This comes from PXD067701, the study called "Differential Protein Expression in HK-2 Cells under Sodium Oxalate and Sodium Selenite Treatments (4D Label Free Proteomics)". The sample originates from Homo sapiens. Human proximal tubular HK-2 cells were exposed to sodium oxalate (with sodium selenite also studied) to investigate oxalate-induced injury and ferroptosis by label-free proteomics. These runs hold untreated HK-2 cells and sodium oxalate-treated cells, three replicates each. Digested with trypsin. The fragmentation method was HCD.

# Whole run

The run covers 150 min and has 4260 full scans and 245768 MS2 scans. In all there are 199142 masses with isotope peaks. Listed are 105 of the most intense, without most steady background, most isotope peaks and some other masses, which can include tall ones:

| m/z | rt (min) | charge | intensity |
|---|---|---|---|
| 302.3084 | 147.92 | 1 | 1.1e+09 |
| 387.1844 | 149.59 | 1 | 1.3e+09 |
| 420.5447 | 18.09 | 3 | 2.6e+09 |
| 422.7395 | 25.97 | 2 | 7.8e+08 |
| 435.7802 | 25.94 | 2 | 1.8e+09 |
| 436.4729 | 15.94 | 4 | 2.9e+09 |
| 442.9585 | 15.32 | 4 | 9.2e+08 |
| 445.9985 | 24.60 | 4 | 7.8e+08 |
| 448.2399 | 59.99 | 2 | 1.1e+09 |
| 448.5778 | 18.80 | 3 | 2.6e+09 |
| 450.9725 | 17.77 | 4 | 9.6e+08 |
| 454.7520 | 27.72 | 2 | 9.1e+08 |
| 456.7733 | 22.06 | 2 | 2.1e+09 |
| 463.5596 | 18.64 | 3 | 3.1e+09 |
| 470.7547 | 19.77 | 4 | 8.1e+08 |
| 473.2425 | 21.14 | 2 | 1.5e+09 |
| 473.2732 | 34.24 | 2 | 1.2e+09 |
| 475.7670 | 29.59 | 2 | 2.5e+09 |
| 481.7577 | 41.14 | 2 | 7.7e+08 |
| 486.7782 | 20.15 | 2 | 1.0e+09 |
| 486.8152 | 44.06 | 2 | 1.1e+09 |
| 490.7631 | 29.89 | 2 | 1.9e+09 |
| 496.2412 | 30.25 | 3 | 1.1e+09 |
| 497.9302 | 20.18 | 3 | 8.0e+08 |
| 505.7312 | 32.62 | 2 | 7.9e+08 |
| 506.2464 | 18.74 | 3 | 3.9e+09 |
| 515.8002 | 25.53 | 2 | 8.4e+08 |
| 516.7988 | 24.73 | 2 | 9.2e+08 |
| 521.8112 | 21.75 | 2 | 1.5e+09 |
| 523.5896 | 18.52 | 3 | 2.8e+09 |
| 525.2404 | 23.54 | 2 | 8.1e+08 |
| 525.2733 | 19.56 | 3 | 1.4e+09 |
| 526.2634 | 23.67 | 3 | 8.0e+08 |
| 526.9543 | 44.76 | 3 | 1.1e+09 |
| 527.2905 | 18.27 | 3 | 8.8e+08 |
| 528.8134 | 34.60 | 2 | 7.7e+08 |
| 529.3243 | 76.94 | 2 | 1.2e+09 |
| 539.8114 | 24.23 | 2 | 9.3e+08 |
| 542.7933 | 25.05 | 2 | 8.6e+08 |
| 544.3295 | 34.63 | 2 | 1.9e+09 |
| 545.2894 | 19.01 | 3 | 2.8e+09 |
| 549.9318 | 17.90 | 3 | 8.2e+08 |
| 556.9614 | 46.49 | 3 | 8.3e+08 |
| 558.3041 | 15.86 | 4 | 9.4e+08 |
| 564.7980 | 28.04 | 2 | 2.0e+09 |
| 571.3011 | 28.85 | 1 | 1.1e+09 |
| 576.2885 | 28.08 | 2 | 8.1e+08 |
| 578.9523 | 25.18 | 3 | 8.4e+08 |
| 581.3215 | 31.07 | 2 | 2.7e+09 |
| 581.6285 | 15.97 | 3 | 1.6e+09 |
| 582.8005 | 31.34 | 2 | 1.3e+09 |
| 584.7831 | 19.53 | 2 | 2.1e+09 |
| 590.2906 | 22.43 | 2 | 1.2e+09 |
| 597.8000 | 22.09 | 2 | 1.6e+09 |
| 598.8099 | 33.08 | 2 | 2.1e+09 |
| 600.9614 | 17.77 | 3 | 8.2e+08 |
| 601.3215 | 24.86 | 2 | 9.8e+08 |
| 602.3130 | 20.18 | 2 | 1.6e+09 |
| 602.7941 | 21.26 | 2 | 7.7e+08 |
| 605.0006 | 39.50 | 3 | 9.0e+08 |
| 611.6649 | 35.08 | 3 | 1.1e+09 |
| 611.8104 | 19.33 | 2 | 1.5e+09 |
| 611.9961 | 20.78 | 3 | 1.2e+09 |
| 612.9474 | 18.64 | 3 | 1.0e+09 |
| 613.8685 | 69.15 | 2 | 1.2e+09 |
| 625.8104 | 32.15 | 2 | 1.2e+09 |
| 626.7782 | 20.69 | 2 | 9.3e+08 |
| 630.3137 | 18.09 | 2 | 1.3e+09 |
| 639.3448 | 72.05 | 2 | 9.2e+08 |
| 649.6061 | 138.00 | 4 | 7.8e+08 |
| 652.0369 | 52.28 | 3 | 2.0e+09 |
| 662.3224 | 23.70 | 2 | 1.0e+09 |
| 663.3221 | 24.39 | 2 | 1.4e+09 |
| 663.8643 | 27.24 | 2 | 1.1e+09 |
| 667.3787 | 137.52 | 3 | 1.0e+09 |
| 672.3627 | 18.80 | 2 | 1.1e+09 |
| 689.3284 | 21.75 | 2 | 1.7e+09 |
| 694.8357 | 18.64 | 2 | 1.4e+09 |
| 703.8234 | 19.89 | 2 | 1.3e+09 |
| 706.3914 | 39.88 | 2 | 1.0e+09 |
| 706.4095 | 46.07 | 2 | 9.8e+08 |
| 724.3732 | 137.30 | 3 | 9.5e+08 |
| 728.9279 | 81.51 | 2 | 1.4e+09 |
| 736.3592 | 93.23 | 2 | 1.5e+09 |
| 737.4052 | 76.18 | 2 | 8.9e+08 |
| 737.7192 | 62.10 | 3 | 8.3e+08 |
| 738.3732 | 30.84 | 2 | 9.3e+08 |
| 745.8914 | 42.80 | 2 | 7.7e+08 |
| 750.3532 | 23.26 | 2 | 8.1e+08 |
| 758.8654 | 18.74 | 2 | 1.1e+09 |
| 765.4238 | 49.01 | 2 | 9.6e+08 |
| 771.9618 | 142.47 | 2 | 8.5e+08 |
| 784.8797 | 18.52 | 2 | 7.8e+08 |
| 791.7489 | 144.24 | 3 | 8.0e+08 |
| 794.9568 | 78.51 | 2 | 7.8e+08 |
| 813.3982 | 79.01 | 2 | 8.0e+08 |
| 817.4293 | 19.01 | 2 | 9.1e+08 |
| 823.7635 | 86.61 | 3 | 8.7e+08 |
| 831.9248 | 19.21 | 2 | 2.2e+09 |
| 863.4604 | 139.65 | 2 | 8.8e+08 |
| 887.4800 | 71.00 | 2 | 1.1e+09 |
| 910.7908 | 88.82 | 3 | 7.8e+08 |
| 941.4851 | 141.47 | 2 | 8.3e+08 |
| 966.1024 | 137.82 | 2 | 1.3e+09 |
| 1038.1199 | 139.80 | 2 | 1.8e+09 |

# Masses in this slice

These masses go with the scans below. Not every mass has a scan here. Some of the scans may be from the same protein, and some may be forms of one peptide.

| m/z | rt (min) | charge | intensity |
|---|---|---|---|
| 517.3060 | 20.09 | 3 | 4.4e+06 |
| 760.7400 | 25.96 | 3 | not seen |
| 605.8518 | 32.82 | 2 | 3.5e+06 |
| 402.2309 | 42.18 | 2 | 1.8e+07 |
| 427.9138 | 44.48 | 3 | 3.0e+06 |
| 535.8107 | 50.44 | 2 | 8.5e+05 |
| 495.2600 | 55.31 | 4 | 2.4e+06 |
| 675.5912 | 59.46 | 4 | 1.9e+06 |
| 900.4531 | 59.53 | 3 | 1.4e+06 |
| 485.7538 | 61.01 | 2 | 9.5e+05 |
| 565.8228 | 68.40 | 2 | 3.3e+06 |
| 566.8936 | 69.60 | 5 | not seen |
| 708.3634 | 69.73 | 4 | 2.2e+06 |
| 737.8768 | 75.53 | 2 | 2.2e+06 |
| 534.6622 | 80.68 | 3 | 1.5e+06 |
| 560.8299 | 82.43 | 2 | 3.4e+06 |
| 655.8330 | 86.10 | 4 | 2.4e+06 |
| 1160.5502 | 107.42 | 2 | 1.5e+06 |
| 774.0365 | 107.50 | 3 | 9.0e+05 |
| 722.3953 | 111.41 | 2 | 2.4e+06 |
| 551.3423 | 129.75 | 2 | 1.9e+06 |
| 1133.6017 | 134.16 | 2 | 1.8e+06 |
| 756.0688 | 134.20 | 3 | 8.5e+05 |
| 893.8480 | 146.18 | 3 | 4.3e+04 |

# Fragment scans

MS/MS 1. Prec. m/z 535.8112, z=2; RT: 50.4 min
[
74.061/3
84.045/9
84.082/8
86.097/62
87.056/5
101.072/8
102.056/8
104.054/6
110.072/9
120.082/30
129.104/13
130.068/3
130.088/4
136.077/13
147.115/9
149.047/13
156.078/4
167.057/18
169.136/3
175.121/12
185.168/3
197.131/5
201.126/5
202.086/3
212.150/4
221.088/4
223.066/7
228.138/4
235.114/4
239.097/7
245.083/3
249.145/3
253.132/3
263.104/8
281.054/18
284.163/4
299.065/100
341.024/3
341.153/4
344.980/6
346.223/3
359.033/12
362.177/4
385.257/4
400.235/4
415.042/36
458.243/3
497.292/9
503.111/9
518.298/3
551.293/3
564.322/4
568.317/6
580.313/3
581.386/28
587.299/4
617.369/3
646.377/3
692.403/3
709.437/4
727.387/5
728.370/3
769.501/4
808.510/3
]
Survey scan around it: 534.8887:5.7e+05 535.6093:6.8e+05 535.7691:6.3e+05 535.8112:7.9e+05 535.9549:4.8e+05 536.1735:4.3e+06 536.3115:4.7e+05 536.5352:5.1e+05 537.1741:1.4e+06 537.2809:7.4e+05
First choice: FDVQPVPLR (confidence 0.60)
Peak identities: 175.121: y1, 385.257: y3, 581.386: y5, 709.437: y6, 808.510: y7, 263.104: b2, 362.177: b3, 692.403: y6-17, 235.114: a2, 84.045: Q-17 immonium, 86.097: L/I immonium, 101.072: Q immonium, 120.082: F immonium

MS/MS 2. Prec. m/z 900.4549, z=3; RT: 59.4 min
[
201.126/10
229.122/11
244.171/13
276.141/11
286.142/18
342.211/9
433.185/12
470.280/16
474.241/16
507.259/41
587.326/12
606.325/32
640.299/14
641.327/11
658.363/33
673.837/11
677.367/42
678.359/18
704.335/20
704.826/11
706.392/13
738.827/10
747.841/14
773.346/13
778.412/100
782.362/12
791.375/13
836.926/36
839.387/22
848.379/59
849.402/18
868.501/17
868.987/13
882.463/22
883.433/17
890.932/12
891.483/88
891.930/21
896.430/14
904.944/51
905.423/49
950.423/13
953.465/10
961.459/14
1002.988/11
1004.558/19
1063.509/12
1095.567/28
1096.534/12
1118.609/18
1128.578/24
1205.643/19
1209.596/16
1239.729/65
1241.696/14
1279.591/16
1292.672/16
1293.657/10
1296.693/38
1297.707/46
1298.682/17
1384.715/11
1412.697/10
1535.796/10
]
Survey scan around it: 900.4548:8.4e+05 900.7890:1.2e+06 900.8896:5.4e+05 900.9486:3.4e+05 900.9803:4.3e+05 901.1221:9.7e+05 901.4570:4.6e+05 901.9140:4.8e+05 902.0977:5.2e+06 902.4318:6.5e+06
First choice: LDLSHC(cam)SHLTDQSSNLLTAVGSSTR (confidence 0.99)
Peak identities: 507.259: y5, 606.325: y6, 677.367: y7, 778.412: y8, 891.483: y9, 1004.558: y10, 1118.609: y11, 1205.643: y12, 1292.672: y13, 1535.796: y15, 229.122: b2, 342.211: b3, 950.423: b8, 1063.509: b9, 1279.591: b11, 640.299: b11^2, 704.335: b12^2, 747.841: b13^2, 848.379: b15^2, 961.459: b17^2, 738.827: b13-18^2, 782.362: b14-18^2, 839.387: b15-18^2, 1002.988: b18-18^2, 201.126: a2

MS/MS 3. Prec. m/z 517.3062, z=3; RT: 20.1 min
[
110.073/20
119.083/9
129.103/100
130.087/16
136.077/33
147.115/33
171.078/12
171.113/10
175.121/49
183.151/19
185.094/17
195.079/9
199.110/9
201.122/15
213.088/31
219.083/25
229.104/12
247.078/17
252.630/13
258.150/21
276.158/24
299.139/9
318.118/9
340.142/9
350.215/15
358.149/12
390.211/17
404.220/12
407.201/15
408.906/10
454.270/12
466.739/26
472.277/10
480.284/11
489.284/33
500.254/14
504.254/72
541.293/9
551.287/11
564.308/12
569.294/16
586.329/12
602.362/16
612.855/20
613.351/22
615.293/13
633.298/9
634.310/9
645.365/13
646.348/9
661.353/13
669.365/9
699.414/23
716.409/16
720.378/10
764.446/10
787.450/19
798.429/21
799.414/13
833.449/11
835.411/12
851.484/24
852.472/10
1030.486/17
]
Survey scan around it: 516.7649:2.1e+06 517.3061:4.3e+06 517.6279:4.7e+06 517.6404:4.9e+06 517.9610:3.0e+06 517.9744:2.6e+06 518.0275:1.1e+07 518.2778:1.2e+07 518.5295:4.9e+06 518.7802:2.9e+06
First choice: TPVRPAAASPIVSGAR (confidence 0.99)
Peak identities: 175.121: y1, 390.211: y4, 489.284: y5, 602.362: y6, 699.414: y7, 350.215: y7^2, 199.110: b2, 454.270: b4, 764.446: b8, 851.484: b9, 716.409: y15-17^2, 833.449: b9-18, 171.113: a2

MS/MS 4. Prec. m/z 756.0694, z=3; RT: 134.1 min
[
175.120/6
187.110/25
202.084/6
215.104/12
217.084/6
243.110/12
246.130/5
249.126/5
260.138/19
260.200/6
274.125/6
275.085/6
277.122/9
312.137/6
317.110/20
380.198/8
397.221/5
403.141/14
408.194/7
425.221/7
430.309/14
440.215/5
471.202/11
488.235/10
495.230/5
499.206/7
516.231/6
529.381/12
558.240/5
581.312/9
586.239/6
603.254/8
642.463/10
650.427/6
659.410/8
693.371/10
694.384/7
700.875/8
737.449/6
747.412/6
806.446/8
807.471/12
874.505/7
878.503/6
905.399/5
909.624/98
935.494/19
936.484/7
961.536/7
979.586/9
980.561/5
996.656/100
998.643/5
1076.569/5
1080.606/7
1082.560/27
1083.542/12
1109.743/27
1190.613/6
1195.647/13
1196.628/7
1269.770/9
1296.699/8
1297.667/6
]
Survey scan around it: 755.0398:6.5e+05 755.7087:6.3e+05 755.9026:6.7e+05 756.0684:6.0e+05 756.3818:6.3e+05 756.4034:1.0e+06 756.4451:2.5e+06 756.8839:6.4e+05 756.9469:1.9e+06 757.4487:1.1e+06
First choice: EFLTFEVPLNDSGSAGLGVSVK (confidence 0.90)
Peak identities: 659.410: y7, 874.505: y10, 961.536: y11, 700.875: y15^2, 277.122: b2, 1076.569: b9, 1190.613: b10, 249.126: a2

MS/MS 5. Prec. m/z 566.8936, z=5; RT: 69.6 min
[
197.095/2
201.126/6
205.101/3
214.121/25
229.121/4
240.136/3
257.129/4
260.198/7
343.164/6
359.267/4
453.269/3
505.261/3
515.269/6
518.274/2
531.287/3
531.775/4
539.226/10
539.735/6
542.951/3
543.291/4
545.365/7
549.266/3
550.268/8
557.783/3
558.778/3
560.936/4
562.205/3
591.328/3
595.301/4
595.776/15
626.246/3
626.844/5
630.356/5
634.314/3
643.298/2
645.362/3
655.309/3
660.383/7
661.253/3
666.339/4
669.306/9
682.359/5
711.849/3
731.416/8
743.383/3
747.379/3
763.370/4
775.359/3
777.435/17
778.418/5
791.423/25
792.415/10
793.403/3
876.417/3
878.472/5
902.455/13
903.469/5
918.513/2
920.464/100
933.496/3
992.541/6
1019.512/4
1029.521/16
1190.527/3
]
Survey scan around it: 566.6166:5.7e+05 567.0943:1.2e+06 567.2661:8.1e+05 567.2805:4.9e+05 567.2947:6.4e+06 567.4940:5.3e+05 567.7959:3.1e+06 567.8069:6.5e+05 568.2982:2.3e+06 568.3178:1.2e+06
First choice: MEHVQADHELFLQAFEKPTQIYR (confidence 0.90)
Peak identities: 777.435: y6, 453.269: y7^2, 591.328: y9^2, 626.844: y10^2, 539.226: b9^2, 1190.527: b10, 595.776: b10^2, 669.306: b11^2, 682.359: y11-17^2, 933.496: y15-17^2

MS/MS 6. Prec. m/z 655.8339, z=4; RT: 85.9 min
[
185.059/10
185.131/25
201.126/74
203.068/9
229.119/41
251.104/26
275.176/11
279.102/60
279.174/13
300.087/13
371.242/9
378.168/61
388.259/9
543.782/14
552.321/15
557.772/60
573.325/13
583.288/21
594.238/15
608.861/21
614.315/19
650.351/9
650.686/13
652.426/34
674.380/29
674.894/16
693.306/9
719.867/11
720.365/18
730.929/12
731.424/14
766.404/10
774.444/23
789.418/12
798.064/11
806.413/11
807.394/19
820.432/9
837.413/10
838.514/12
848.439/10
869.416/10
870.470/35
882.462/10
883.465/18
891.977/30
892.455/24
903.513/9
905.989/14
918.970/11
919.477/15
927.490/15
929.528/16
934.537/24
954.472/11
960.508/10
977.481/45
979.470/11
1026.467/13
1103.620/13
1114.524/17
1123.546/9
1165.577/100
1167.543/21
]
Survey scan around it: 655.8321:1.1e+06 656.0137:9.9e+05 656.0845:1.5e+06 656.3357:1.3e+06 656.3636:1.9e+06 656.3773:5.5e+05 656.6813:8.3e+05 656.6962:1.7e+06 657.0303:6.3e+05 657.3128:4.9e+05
First choice: VEPVGHADTGLEHIPNFSLDDMVK (confidence 0.60)
Peak identities: 720.365: y6, 807.394: y7, 954.472: y8, 1165.577: y10, 583.288: y10^2, 798.064: y22^3, 229.119: b2, 820.432: y14-18^2, 201.126: a2

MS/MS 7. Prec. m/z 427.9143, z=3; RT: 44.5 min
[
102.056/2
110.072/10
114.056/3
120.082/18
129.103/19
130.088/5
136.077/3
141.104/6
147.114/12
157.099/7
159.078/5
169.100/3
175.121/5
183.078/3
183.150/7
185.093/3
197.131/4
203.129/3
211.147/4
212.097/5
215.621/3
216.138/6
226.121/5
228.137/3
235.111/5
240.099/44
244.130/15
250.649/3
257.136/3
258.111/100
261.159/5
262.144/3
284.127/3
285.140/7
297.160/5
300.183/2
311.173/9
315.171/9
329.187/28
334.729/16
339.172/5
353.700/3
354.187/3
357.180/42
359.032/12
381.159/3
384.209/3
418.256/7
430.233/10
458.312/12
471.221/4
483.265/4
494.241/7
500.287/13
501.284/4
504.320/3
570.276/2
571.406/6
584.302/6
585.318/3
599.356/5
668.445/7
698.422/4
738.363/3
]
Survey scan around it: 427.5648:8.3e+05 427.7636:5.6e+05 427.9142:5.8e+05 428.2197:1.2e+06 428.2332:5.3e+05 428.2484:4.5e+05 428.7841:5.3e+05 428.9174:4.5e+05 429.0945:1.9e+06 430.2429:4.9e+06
First choice: IWFHVVPAANK (confidence 0.99)
Peak identities: 147.114: y1, 261.159: y2, 500.287: y5, 250.649: y5^2, 599.356: y6, 300.183: y6^2, 698.422: y7, 584.302: b4, 129.103: y1-18, 130.088: y1-17, 244.130: y2-17, 315.171: y3-17, 483.265: y5-17, 110.072: H immonium, 120.082: F immonium

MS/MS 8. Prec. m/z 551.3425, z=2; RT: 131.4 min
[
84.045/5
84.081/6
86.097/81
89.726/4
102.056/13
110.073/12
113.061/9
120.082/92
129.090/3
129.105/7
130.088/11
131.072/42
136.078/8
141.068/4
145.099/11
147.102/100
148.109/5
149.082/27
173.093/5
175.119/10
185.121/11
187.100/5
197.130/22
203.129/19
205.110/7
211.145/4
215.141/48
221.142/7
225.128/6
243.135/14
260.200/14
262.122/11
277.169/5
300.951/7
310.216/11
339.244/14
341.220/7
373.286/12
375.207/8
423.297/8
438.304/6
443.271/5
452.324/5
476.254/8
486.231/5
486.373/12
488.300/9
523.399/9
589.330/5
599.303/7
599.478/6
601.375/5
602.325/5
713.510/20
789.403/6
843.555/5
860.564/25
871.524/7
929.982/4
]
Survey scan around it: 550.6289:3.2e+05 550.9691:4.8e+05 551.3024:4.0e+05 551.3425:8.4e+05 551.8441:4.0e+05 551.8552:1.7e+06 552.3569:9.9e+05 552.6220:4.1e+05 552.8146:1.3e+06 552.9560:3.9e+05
First choice: no confident match

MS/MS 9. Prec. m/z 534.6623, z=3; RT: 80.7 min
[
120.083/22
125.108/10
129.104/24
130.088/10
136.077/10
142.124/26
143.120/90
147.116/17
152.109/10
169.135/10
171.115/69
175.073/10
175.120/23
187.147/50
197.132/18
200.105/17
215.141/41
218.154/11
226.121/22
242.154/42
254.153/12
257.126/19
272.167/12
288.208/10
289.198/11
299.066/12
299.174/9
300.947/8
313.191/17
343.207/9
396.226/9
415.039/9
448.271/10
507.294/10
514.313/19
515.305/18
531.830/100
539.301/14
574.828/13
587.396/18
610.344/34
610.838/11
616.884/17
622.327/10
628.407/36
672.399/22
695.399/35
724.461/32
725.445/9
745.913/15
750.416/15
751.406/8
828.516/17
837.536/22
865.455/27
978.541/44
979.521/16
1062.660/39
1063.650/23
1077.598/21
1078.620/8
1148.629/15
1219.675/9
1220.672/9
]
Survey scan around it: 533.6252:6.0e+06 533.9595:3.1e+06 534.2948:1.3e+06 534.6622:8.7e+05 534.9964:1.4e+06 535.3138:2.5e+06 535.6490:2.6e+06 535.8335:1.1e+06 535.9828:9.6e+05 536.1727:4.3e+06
First choice: GLAQGLPQLHSLVLR (confidence 0.99)
Peak identities: 175.120: y1, 288.208: y2, 587.396: y5, 724.461: y6, 837.536: y7, 1062.660: y9, 531.830: y9^2, 616.884: y11^2, 171.115: b2, 242.154: b3, 672.399: y12-17^2, 143.120: a2, 257.126: int(AQG), 299.174: int(QGL), 313.191: int(LAQ), 396.226: int(QGLP)

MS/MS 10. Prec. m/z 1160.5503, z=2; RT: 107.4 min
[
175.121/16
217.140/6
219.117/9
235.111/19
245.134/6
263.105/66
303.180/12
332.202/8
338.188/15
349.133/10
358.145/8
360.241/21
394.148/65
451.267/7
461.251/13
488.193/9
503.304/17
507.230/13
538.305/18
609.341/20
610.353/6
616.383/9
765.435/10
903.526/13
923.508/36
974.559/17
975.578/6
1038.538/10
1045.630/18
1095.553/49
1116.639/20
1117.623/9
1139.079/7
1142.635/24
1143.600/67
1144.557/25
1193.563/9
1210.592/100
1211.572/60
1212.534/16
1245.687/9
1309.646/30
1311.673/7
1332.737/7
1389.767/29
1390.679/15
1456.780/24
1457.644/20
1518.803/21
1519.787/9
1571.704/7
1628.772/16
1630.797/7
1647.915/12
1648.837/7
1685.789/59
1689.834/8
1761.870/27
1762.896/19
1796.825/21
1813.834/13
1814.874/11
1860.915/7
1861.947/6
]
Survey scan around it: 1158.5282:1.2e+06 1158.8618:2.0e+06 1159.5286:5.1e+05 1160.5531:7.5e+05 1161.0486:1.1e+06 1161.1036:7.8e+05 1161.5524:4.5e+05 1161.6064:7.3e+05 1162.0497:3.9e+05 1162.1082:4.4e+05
First choice: DFMIQGGDFVN(deam)GDGTGVASIYR (confidence 0.99)
Peak identities: 175.121: y1, 338.188: y2, 451.267: y3, 538.305: y4, 609.341: y5, 765.435: y7, 923.508: y9, 1038.538: y10, 1095.553: y11, 1210.592: y12, 1309.646: y13, 1628.772: y16, 1685.789: y17, 1813.834: y18, 263.105: b2, 394.148: b3, 507.230: b4, 1193.563: y12-17, 1796.825: y18-17, 235.111: a2, 217.140: int(MI-28), 245.134: int(MI)

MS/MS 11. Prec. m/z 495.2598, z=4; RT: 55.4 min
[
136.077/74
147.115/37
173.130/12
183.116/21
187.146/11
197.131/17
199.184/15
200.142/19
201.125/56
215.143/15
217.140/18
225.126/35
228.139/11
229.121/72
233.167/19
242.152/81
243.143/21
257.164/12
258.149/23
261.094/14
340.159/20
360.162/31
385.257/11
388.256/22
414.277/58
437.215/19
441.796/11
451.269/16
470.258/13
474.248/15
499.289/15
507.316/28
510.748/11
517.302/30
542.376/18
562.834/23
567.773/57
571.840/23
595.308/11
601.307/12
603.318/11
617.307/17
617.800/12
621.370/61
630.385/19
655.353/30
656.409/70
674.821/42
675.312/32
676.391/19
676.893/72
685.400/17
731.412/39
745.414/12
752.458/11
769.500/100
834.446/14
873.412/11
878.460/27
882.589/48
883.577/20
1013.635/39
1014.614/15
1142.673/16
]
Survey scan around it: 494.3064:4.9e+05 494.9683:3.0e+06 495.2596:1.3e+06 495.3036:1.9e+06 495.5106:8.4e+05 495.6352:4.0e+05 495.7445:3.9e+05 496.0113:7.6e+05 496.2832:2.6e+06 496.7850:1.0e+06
First choice: KEDTYVHFNVDIELQK (confidence 0.99)
Peak identities: 147.115: y1, 388.256: y3, 517.302: y4, 630.385: y5, 745.414: y6, 258.149: b2, 873.412: b7, 437.215: b7^2, 510.748: b8^2, 567.773: b9^2, 617.307: b10^2, 674.821: b11^2, 257.164: y2-18, 499.289: y4-18, 360.162: b6-17^2, 136.077: Y immonium

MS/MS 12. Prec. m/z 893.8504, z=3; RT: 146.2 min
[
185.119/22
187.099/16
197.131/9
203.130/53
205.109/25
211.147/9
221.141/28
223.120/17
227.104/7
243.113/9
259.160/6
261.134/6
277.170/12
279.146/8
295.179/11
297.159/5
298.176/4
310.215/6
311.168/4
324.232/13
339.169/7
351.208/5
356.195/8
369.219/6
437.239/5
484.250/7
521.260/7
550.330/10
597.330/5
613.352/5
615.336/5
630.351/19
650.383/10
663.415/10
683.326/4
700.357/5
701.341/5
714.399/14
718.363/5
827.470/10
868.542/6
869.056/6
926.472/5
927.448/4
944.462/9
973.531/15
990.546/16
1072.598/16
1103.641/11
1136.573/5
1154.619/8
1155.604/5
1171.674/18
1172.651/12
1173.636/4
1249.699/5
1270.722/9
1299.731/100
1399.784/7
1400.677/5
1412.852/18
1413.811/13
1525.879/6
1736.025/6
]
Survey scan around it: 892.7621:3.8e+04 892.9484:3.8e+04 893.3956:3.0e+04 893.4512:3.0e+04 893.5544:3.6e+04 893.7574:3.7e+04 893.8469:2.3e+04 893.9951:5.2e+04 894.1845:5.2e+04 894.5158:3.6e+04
First choice: QNLQSFPEPLIIPVLYLTSLTHR (confidence 0.99)
Peak identities: 613.352: y5, 714.399: y6, 827.470: y7, 990.546: y8, 1103.641: y9, 1299.731: y11, 650.383: y11^2, 1412.852: y12, 1736.025: y15, 868.542: y15^2, 243.113: b2, 356.195: b3, 484.250: b4, 718.363: b6, 944.462: b8, 1154.619: b10, 298.176: y5-18^2, 973.531: y8-17, 339.169: b3-17, 700.357: b6-18, 701.341: b6-17, 927.448: b8-17, 1136.573: b10-18, 1249.699: b11-18, 310.215: int(IPV), 324.232: int(PLI), 550.330: int(PEPLI), 663.415: int(PEPLII)

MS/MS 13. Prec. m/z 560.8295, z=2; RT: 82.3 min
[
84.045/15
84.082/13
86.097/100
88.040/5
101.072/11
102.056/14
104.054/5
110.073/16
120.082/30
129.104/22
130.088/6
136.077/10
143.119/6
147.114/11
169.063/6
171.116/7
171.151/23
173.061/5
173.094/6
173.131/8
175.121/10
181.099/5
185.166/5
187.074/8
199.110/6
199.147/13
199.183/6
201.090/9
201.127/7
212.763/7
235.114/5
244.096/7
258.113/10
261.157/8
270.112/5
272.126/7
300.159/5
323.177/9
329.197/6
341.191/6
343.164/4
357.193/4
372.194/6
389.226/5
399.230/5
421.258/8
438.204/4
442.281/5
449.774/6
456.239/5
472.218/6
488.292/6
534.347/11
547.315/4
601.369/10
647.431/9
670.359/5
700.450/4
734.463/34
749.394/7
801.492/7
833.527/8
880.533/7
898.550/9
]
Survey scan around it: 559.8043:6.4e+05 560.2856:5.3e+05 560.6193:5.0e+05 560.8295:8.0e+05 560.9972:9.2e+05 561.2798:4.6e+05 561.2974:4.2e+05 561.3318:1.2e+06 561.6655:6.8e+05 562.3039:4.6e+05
First choice: EGTVSLLVFR (confidence 0.99)
Peak identities: 175.121: y1, 421.258: y3, 534.347: y4, 647.431: y5, 734.463: y6, 833.527: y7, 187.074: b2, 169.063: b2-18, 270.112: b3-18, 102.056: a1, 84.045: E-18 immonium, 86.097: L/I immonium, 120.082: F immonium

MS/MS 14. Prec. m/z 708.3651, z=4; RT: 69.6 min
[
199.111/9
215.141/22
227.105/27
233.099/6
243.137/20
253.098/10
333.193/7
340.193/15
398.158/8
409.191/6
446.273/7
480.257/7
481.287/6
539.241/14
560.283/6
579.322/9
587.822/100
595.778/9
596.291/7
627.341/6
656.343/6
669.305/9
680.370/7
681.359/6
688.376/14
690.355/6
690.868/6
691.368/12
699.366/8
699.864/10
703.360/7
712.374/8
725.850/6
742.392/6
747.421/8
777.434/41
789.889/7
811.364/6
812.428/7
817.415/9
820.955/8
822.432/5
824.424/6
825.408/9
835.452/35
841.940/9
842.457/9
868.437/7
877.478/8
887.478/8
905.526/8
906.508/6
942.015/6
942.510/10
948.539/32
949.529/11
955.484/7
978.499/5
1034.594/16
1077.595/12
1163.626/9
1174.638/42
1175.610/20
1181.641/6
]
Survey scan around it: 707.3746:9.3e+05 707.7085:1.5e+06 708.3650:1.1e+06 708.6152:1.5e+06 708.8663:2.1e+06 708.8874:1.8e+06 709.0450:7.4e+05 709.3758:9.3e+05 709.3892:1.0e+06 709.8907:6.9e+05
Same neutral mass as scan 5, at another charge and at about the same time. Recurring here: scan 5's b10^2, b11^2 and y6.
First choice: MEHVQADHELFLQAFEKPTQIYR (confidence 0.99)
Peak identities: 579.322: y4, 680.370: y5, 777.434: y6, 905.526: y7, 1181.641: y9, 690.868: y11^2, 747.421: y12^2, 820.955: y13^2, 877.478: y14^2, 942.015: y15^2, 712.374: y17^3, 398.158: b3, 595.778: b10^2, 669.305: b11^2, 725.850: b12^2, 789.889: b13^2, 825.408: b14^2, 1163.626: y9-18, 812.428: y13-17^2, 233.099: a2, 942.510: y15^2 isotope

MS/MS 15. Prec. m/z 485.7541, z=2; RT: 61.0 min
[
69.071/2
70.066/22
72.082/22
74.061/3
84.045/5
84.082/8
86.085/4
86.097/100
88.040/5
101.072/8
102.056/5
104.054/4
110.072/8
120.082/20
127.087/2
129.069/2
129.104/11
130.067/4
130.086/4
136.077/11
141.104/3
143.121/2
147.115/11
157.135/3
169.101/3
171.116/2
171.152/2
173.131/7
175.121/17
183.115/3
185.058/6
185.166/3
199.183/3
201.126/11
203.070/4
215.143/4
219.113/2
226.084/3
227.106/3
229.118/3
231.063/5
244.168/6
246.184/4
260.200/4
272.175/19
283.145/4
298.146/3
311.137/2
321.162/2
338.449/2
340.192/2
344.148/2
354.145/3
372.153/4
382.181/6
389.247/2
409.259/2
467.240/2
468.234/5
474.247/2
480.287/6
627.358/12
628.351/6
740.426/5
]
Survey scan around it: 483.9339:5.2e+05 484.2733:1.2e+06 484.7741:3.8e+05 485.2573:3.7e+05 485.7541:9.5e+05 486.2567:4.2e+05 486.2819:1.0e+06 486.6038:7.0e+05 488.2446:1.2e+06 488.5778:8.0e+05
First choice: DDIFAYVK (confidence 0.60)
Peak identities: 147.115: y1, 246.184: y2, 480.287: y4, 627.358: y5, 740.426: y6, 231.063: b2, 344.148: b3, 129.104: y1-18, 130.086: y1-17, 88.040: a1, 203.070: a2, 201.126: int(DI-28), 219.113: int(FA), 229.118: int(DI), 382.181: int(FAY), 72.082: V immonium, 84.082: K-17 immonium, 86.097: L/I immonium, 120.082: F immonium, 136.077: Y immonium

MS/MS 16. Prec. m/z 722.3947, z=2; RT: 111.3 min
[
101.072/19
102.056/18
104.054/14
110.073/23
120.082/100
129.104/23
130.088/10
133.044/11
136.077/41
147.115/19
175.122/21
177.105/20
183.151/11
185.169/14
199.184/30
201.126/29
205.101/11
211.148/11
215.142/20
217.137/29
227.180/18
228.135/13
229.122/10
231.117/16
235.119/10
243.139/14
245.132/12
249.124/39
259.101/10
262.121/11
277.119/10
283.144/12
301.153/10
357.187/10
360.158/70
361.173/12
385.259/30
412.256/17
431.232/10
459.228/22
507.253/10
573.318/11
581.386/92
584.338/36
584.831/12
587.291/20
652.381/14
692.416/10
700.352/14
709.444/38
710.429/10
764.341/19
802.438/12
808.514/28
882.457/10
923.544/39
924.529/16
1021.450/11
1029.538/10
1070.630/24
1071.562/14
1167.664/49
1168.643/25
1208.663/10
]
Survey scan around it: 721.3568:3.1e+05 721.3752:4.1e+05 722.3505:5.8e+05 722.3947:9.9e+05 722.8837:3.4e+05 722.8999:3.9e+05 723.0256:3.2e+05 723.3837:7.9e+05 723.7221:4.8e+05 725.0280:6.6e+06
First choice: EFPFDVQPVPLR (confidence 0.99)
Peak identities: 175.122: y1, 385.259: y3, 581.386: y5, 709.444: y6, 808.514: y7, 923.544: y8, 1167.664: y10, 584.338: y10^2, 277.119: b2, 692.416: y6-17, 102.056: a1, 249.124: a2, 360.158: int(PFD), 459.228: int(PFDV), 587.291: int(PFDVQ), 101.072: Q immonium, 120.082: F immonium

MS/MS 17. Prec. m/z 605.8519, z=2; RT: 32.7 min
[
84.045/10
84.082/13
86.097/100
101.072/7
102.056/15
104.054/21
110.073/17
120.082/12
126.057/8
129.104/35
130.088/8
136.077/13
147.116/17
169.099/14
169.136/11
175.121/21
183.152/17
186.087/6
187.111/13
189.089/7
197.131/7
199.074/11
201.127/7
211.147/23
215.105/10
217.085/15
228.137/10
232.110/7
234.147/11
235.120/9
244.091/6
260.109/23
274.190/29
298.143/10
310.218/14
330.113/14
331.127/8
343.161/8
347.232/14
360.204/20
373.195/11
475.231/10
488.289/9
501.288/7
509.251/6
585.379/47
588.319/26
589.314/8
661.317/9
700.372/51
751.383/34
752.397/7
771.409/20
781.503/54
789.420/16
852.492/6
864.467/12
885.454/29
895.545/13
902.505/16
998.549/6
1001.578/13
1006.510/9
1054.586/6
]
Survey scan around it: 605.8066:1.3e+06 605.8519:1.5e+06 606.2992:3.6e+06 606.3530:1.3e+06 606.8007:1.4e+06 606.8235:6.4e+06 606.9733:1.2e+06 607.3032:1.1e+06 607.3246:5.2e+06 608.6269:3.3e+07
First choice: VSENPVPLTVR (confidence 0.99)
Peak identities: 175.121: y1, 274.190: y2, 585.379: y5, 781.503: y7, 895.545: y8, 187.111: b2, 169.099: b2-18, 298.143: b3-18, 310.218: int(VPL), 331.127: int(SEN), 84.045: E-18 immonium, 86.097: L/I immonium, 102.056: E immonium

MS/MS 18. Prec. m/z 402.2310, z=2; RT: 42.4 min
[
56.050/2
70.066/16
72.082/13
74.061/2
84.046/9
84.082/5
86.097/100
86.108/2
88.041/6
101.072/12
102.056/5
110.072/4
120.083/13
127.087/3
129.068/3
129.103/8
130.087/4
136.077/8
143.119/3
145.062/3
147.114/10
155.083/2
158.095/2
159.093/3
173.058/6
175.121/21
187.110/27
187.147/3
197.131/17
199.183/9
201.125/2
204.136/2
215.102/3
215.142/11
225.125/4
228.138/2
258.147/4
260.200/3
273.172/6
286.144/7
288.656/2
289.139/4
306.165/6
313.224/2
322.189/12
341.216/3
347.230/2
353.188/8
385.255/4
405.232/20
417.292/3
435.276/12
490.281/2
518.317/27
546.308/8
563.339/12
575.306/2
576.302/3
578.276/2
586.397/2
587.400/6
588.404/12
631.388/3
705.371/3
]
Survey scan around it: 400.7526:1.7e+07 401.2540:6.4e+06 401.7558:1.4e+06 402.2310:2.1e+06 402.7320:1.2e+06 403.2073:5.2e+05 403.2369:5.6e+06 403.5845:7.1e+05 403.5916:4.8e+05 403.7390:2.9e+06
First choice: DGLLVMR (confidence 0.95)
Peak identities: 175.121: y1, 306.165: y2, 405.232: y3, 518.317: y4, 173.058: b2, 286.144: b3, 158.095: y1-17, 289.139: y2-17, 88.041: a1, 145.062: a2, 258.147: a3, 72.082: V immonium, 86.097: L/I immonium

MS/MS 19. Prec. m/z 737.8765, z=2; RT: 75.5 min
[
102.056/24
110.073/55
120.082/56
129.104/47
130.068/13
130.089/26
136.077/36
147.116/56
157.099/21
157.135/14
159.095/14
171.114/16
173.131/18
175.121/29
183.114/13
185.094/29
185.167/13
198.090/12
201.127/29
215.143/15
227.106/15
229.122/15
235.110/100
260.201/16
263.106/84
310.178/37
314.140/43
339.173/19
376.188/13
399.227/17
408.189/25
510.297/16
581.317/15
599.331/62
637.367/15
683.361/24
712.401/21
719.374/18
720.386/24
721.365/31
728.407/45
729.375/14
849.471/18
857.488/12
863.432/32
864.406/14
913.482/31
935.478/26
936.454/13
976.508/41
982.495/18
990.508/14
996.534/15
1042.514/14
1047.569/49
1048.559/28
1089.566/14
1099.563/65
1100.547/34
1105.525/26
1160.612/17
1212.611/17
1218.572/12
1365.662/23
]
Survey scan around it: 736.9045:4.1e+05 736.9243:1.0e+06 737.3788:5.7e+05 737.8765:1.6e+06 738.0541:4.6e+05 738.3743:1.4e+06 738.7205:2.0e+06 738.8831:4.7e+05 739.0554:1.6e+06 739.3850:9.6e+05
First choice: DFLGEGQFATVYK (confidence 0.99)
Peak identities: 147.116: y1, 310.178: y2, 510.297: y4, 728.407: y6, 913.482: y8, 1042.514: y9, 1099.563: y10, 1212.611: y11, 263.106: b2, 376.188: b3, 129.104: y1-18, 130.089: y1-17, 235.110: a2, 102.056: E immonium, 120.082: F immonium, 136.077: Y immonium

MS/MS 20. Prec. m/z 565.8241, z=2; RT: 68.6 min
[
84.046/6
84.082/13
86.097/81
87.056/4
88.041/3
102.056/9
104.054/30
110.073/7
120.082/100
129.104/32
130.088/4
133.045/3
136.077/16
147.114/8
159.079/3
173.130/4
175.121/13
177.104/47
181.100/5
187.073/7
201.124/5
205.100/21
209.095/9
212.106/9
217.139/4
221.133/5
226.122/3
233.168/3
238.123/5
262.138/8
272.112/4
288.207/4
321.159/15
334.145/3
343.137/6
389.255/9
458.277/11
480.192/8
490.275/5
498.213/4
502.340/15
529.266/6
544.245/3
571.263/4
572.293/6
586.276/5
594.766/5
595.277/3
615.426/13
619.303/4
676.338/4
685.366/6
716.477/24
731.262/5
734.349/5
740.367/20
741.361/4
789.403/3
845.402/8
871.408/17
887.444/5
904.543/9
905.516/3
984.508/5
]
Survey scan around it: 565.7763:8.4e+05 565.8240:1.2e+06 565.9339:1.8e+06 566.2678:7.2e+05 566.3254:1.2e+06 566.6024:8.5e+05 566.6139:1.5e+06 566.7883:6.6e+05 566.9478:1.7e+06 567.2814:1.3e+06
First choice: EPGMTLLTIR (confidence 0.99)
Peak identities: 175.121: y1, 288.207: y2, 389.255: y3, 502.340: y4, 615.426: y5, 716.477: y6, 904.543: y8, 209.095: b2-18, 102.056: a1, 84.046: E-18 immonium, 86.097: L/I immonium, 104.054: M immonium

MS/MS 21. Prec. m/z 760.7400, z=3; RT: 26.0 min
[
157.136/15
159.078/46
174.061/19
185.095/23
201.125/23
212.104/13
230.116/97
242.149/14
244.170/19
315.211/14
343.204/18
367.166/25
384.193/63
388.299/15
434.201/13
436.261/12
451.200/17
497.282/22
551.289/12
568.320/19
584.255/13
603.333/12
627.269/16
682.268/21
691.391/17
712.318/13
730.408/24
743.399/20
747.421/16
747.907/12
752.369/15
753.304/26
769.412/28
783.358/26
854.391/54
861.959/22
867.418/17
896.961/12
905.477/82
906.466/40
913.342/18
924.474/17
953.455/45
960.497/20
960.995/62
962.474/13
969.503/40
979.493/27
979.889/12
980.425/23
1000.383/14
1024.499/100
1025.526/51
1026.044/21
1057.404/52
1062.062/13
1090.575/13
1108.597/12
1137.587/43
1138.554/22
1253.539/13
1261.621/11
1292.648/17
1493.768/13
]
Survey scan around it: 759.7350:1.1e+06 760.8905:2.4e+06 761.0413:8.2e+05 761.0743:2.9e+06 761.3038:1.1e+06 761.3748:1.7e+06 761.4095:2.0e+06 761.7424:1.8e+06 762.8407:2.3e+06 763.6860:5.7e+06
First choice: SAALQSTQSQEEFKLEDLKK (confidence 0.90)
Peak identities: 388.299: y3, 861.959: y14^2, 905.477: y15^2, 969.503: y16^2, 1026.044: y17^2, 159.078: b2, 230.116: b3, 343.204: b4, 896.961: y15-17^2, 960.497: y16-18^2, 960.995: y16-17^2, 212.104: b3-18

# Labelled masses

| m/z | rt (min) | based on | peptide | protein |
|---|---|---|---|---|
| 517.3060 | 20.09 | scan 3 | TPVRPAAASPIVSGAR | KDM2A |
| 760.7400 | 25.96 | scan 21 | SAALQSTQSQEEFKLEDLKK | AIDA |
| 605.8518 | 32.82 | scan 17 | VSENPVPLTVR | LRRC47 |
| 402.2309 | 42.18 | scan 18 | DGLLVMR | PPIH |
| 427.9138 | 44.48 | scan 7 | IWFHVVPAANK | PARD3 |
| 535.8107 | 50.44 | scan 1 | FDVQPVPLR (uncertain) | AIDA, if the peptide is right |
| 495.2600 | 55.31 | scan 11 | KEDTYVHFNVDIELQK | AIDA |
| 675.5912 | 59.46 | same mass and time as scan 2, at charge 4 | LDLSHC(cam)SHLTDQSSNLLTAVGSSTR | KDM2A |
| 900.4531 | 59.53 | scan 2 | LDLSHC(cam)SHLTDQSSNLLTAVGSSTR | KDM2A |
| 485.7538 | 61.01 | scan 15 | DDIFAYVK (uncertain) | BAZ1A, if the peptide is right |
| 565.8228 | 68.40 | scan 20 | EPGMTLLTIR | AIDA |
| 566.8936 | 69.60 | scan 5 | MEHVQADHELFLQAFEKPTQIYR | SUZ12 |
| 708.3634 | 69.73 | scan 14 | MEHVQADHELFLQAFEKPTQIYR | SUZ12 |
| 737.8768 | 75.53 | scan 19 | DFLGEGQFATVYK | CDK7 |
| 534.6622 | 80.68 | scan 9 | GLAQGLPQLHSLVLR | LRRC47 |
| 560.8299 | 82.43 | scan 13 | EGTVSLLVFR | PARD3 |
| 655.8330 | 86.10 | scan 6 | VEPVGHADTGLEHIPNFSLDDMVK (uncertain) | PARD3, if the peptide is right |
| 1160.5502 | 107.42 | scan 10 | DFMIQGGDFVN(deam)GDGTGVASIYR | PPIH |
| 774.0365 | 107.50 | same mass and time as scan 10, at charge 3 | DFMIQGGDFVN(deam)GDGTGVASIYR | PPIH |
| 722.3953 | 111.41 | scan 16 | EFPFDVQPVPLR | AIDA |
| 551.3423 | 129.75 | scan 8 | unknown | - |
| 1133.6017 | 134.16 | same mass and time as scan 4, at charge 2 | EFLTFEVPLNDSGSAGLGVSVK | PARD3 |
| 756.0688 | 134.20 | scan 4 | EFLTFEVPLNDSGSAGLGVSVK | PARD3 |
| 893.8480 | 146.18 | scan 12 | QNLQSFPEPLIIPVLYLTSLTHR | BAZ1A |

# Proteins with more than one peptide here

- Scans 2 and 3: 2 peptides of Lysine-specific demethylase 2A (KDM2A, Q9Y2K7). These scans cover residues 550-565 and 1069-1093 of its 1162 residues.
- Scans 4, 7 and 13: 3 peptides of Partitioning defective 3 homolog (PARD3, Q8TEW0). These scans cover residues 353-363, 537-546 and 585-606 of its 1356 residues. Scan 6 may belong here too.
- Scans 9 and 17: 2 peptides of Leucine-rich repeat-containing protein 47 (LRRC47, Q8N1G4). These scans cover residues 69-83 and 314-324 of its 583 residues.
- Scans 10 and 18: 2 peptides of Peptidyl-prolyl cis-trans isomerase H (PPIH, O43447). These scans cover residues 71-92 and 146-152 of its 177 residues.
- Scans 11, 16, 20 and 21: 4 peptides of Axin interactor, dorsalization-associated protein (AIDA, Q96BJ3). These scans cover residues 74-93, 107-118, 163-172 and 213-228 of its 306 residues. Scan 1 may belong here too.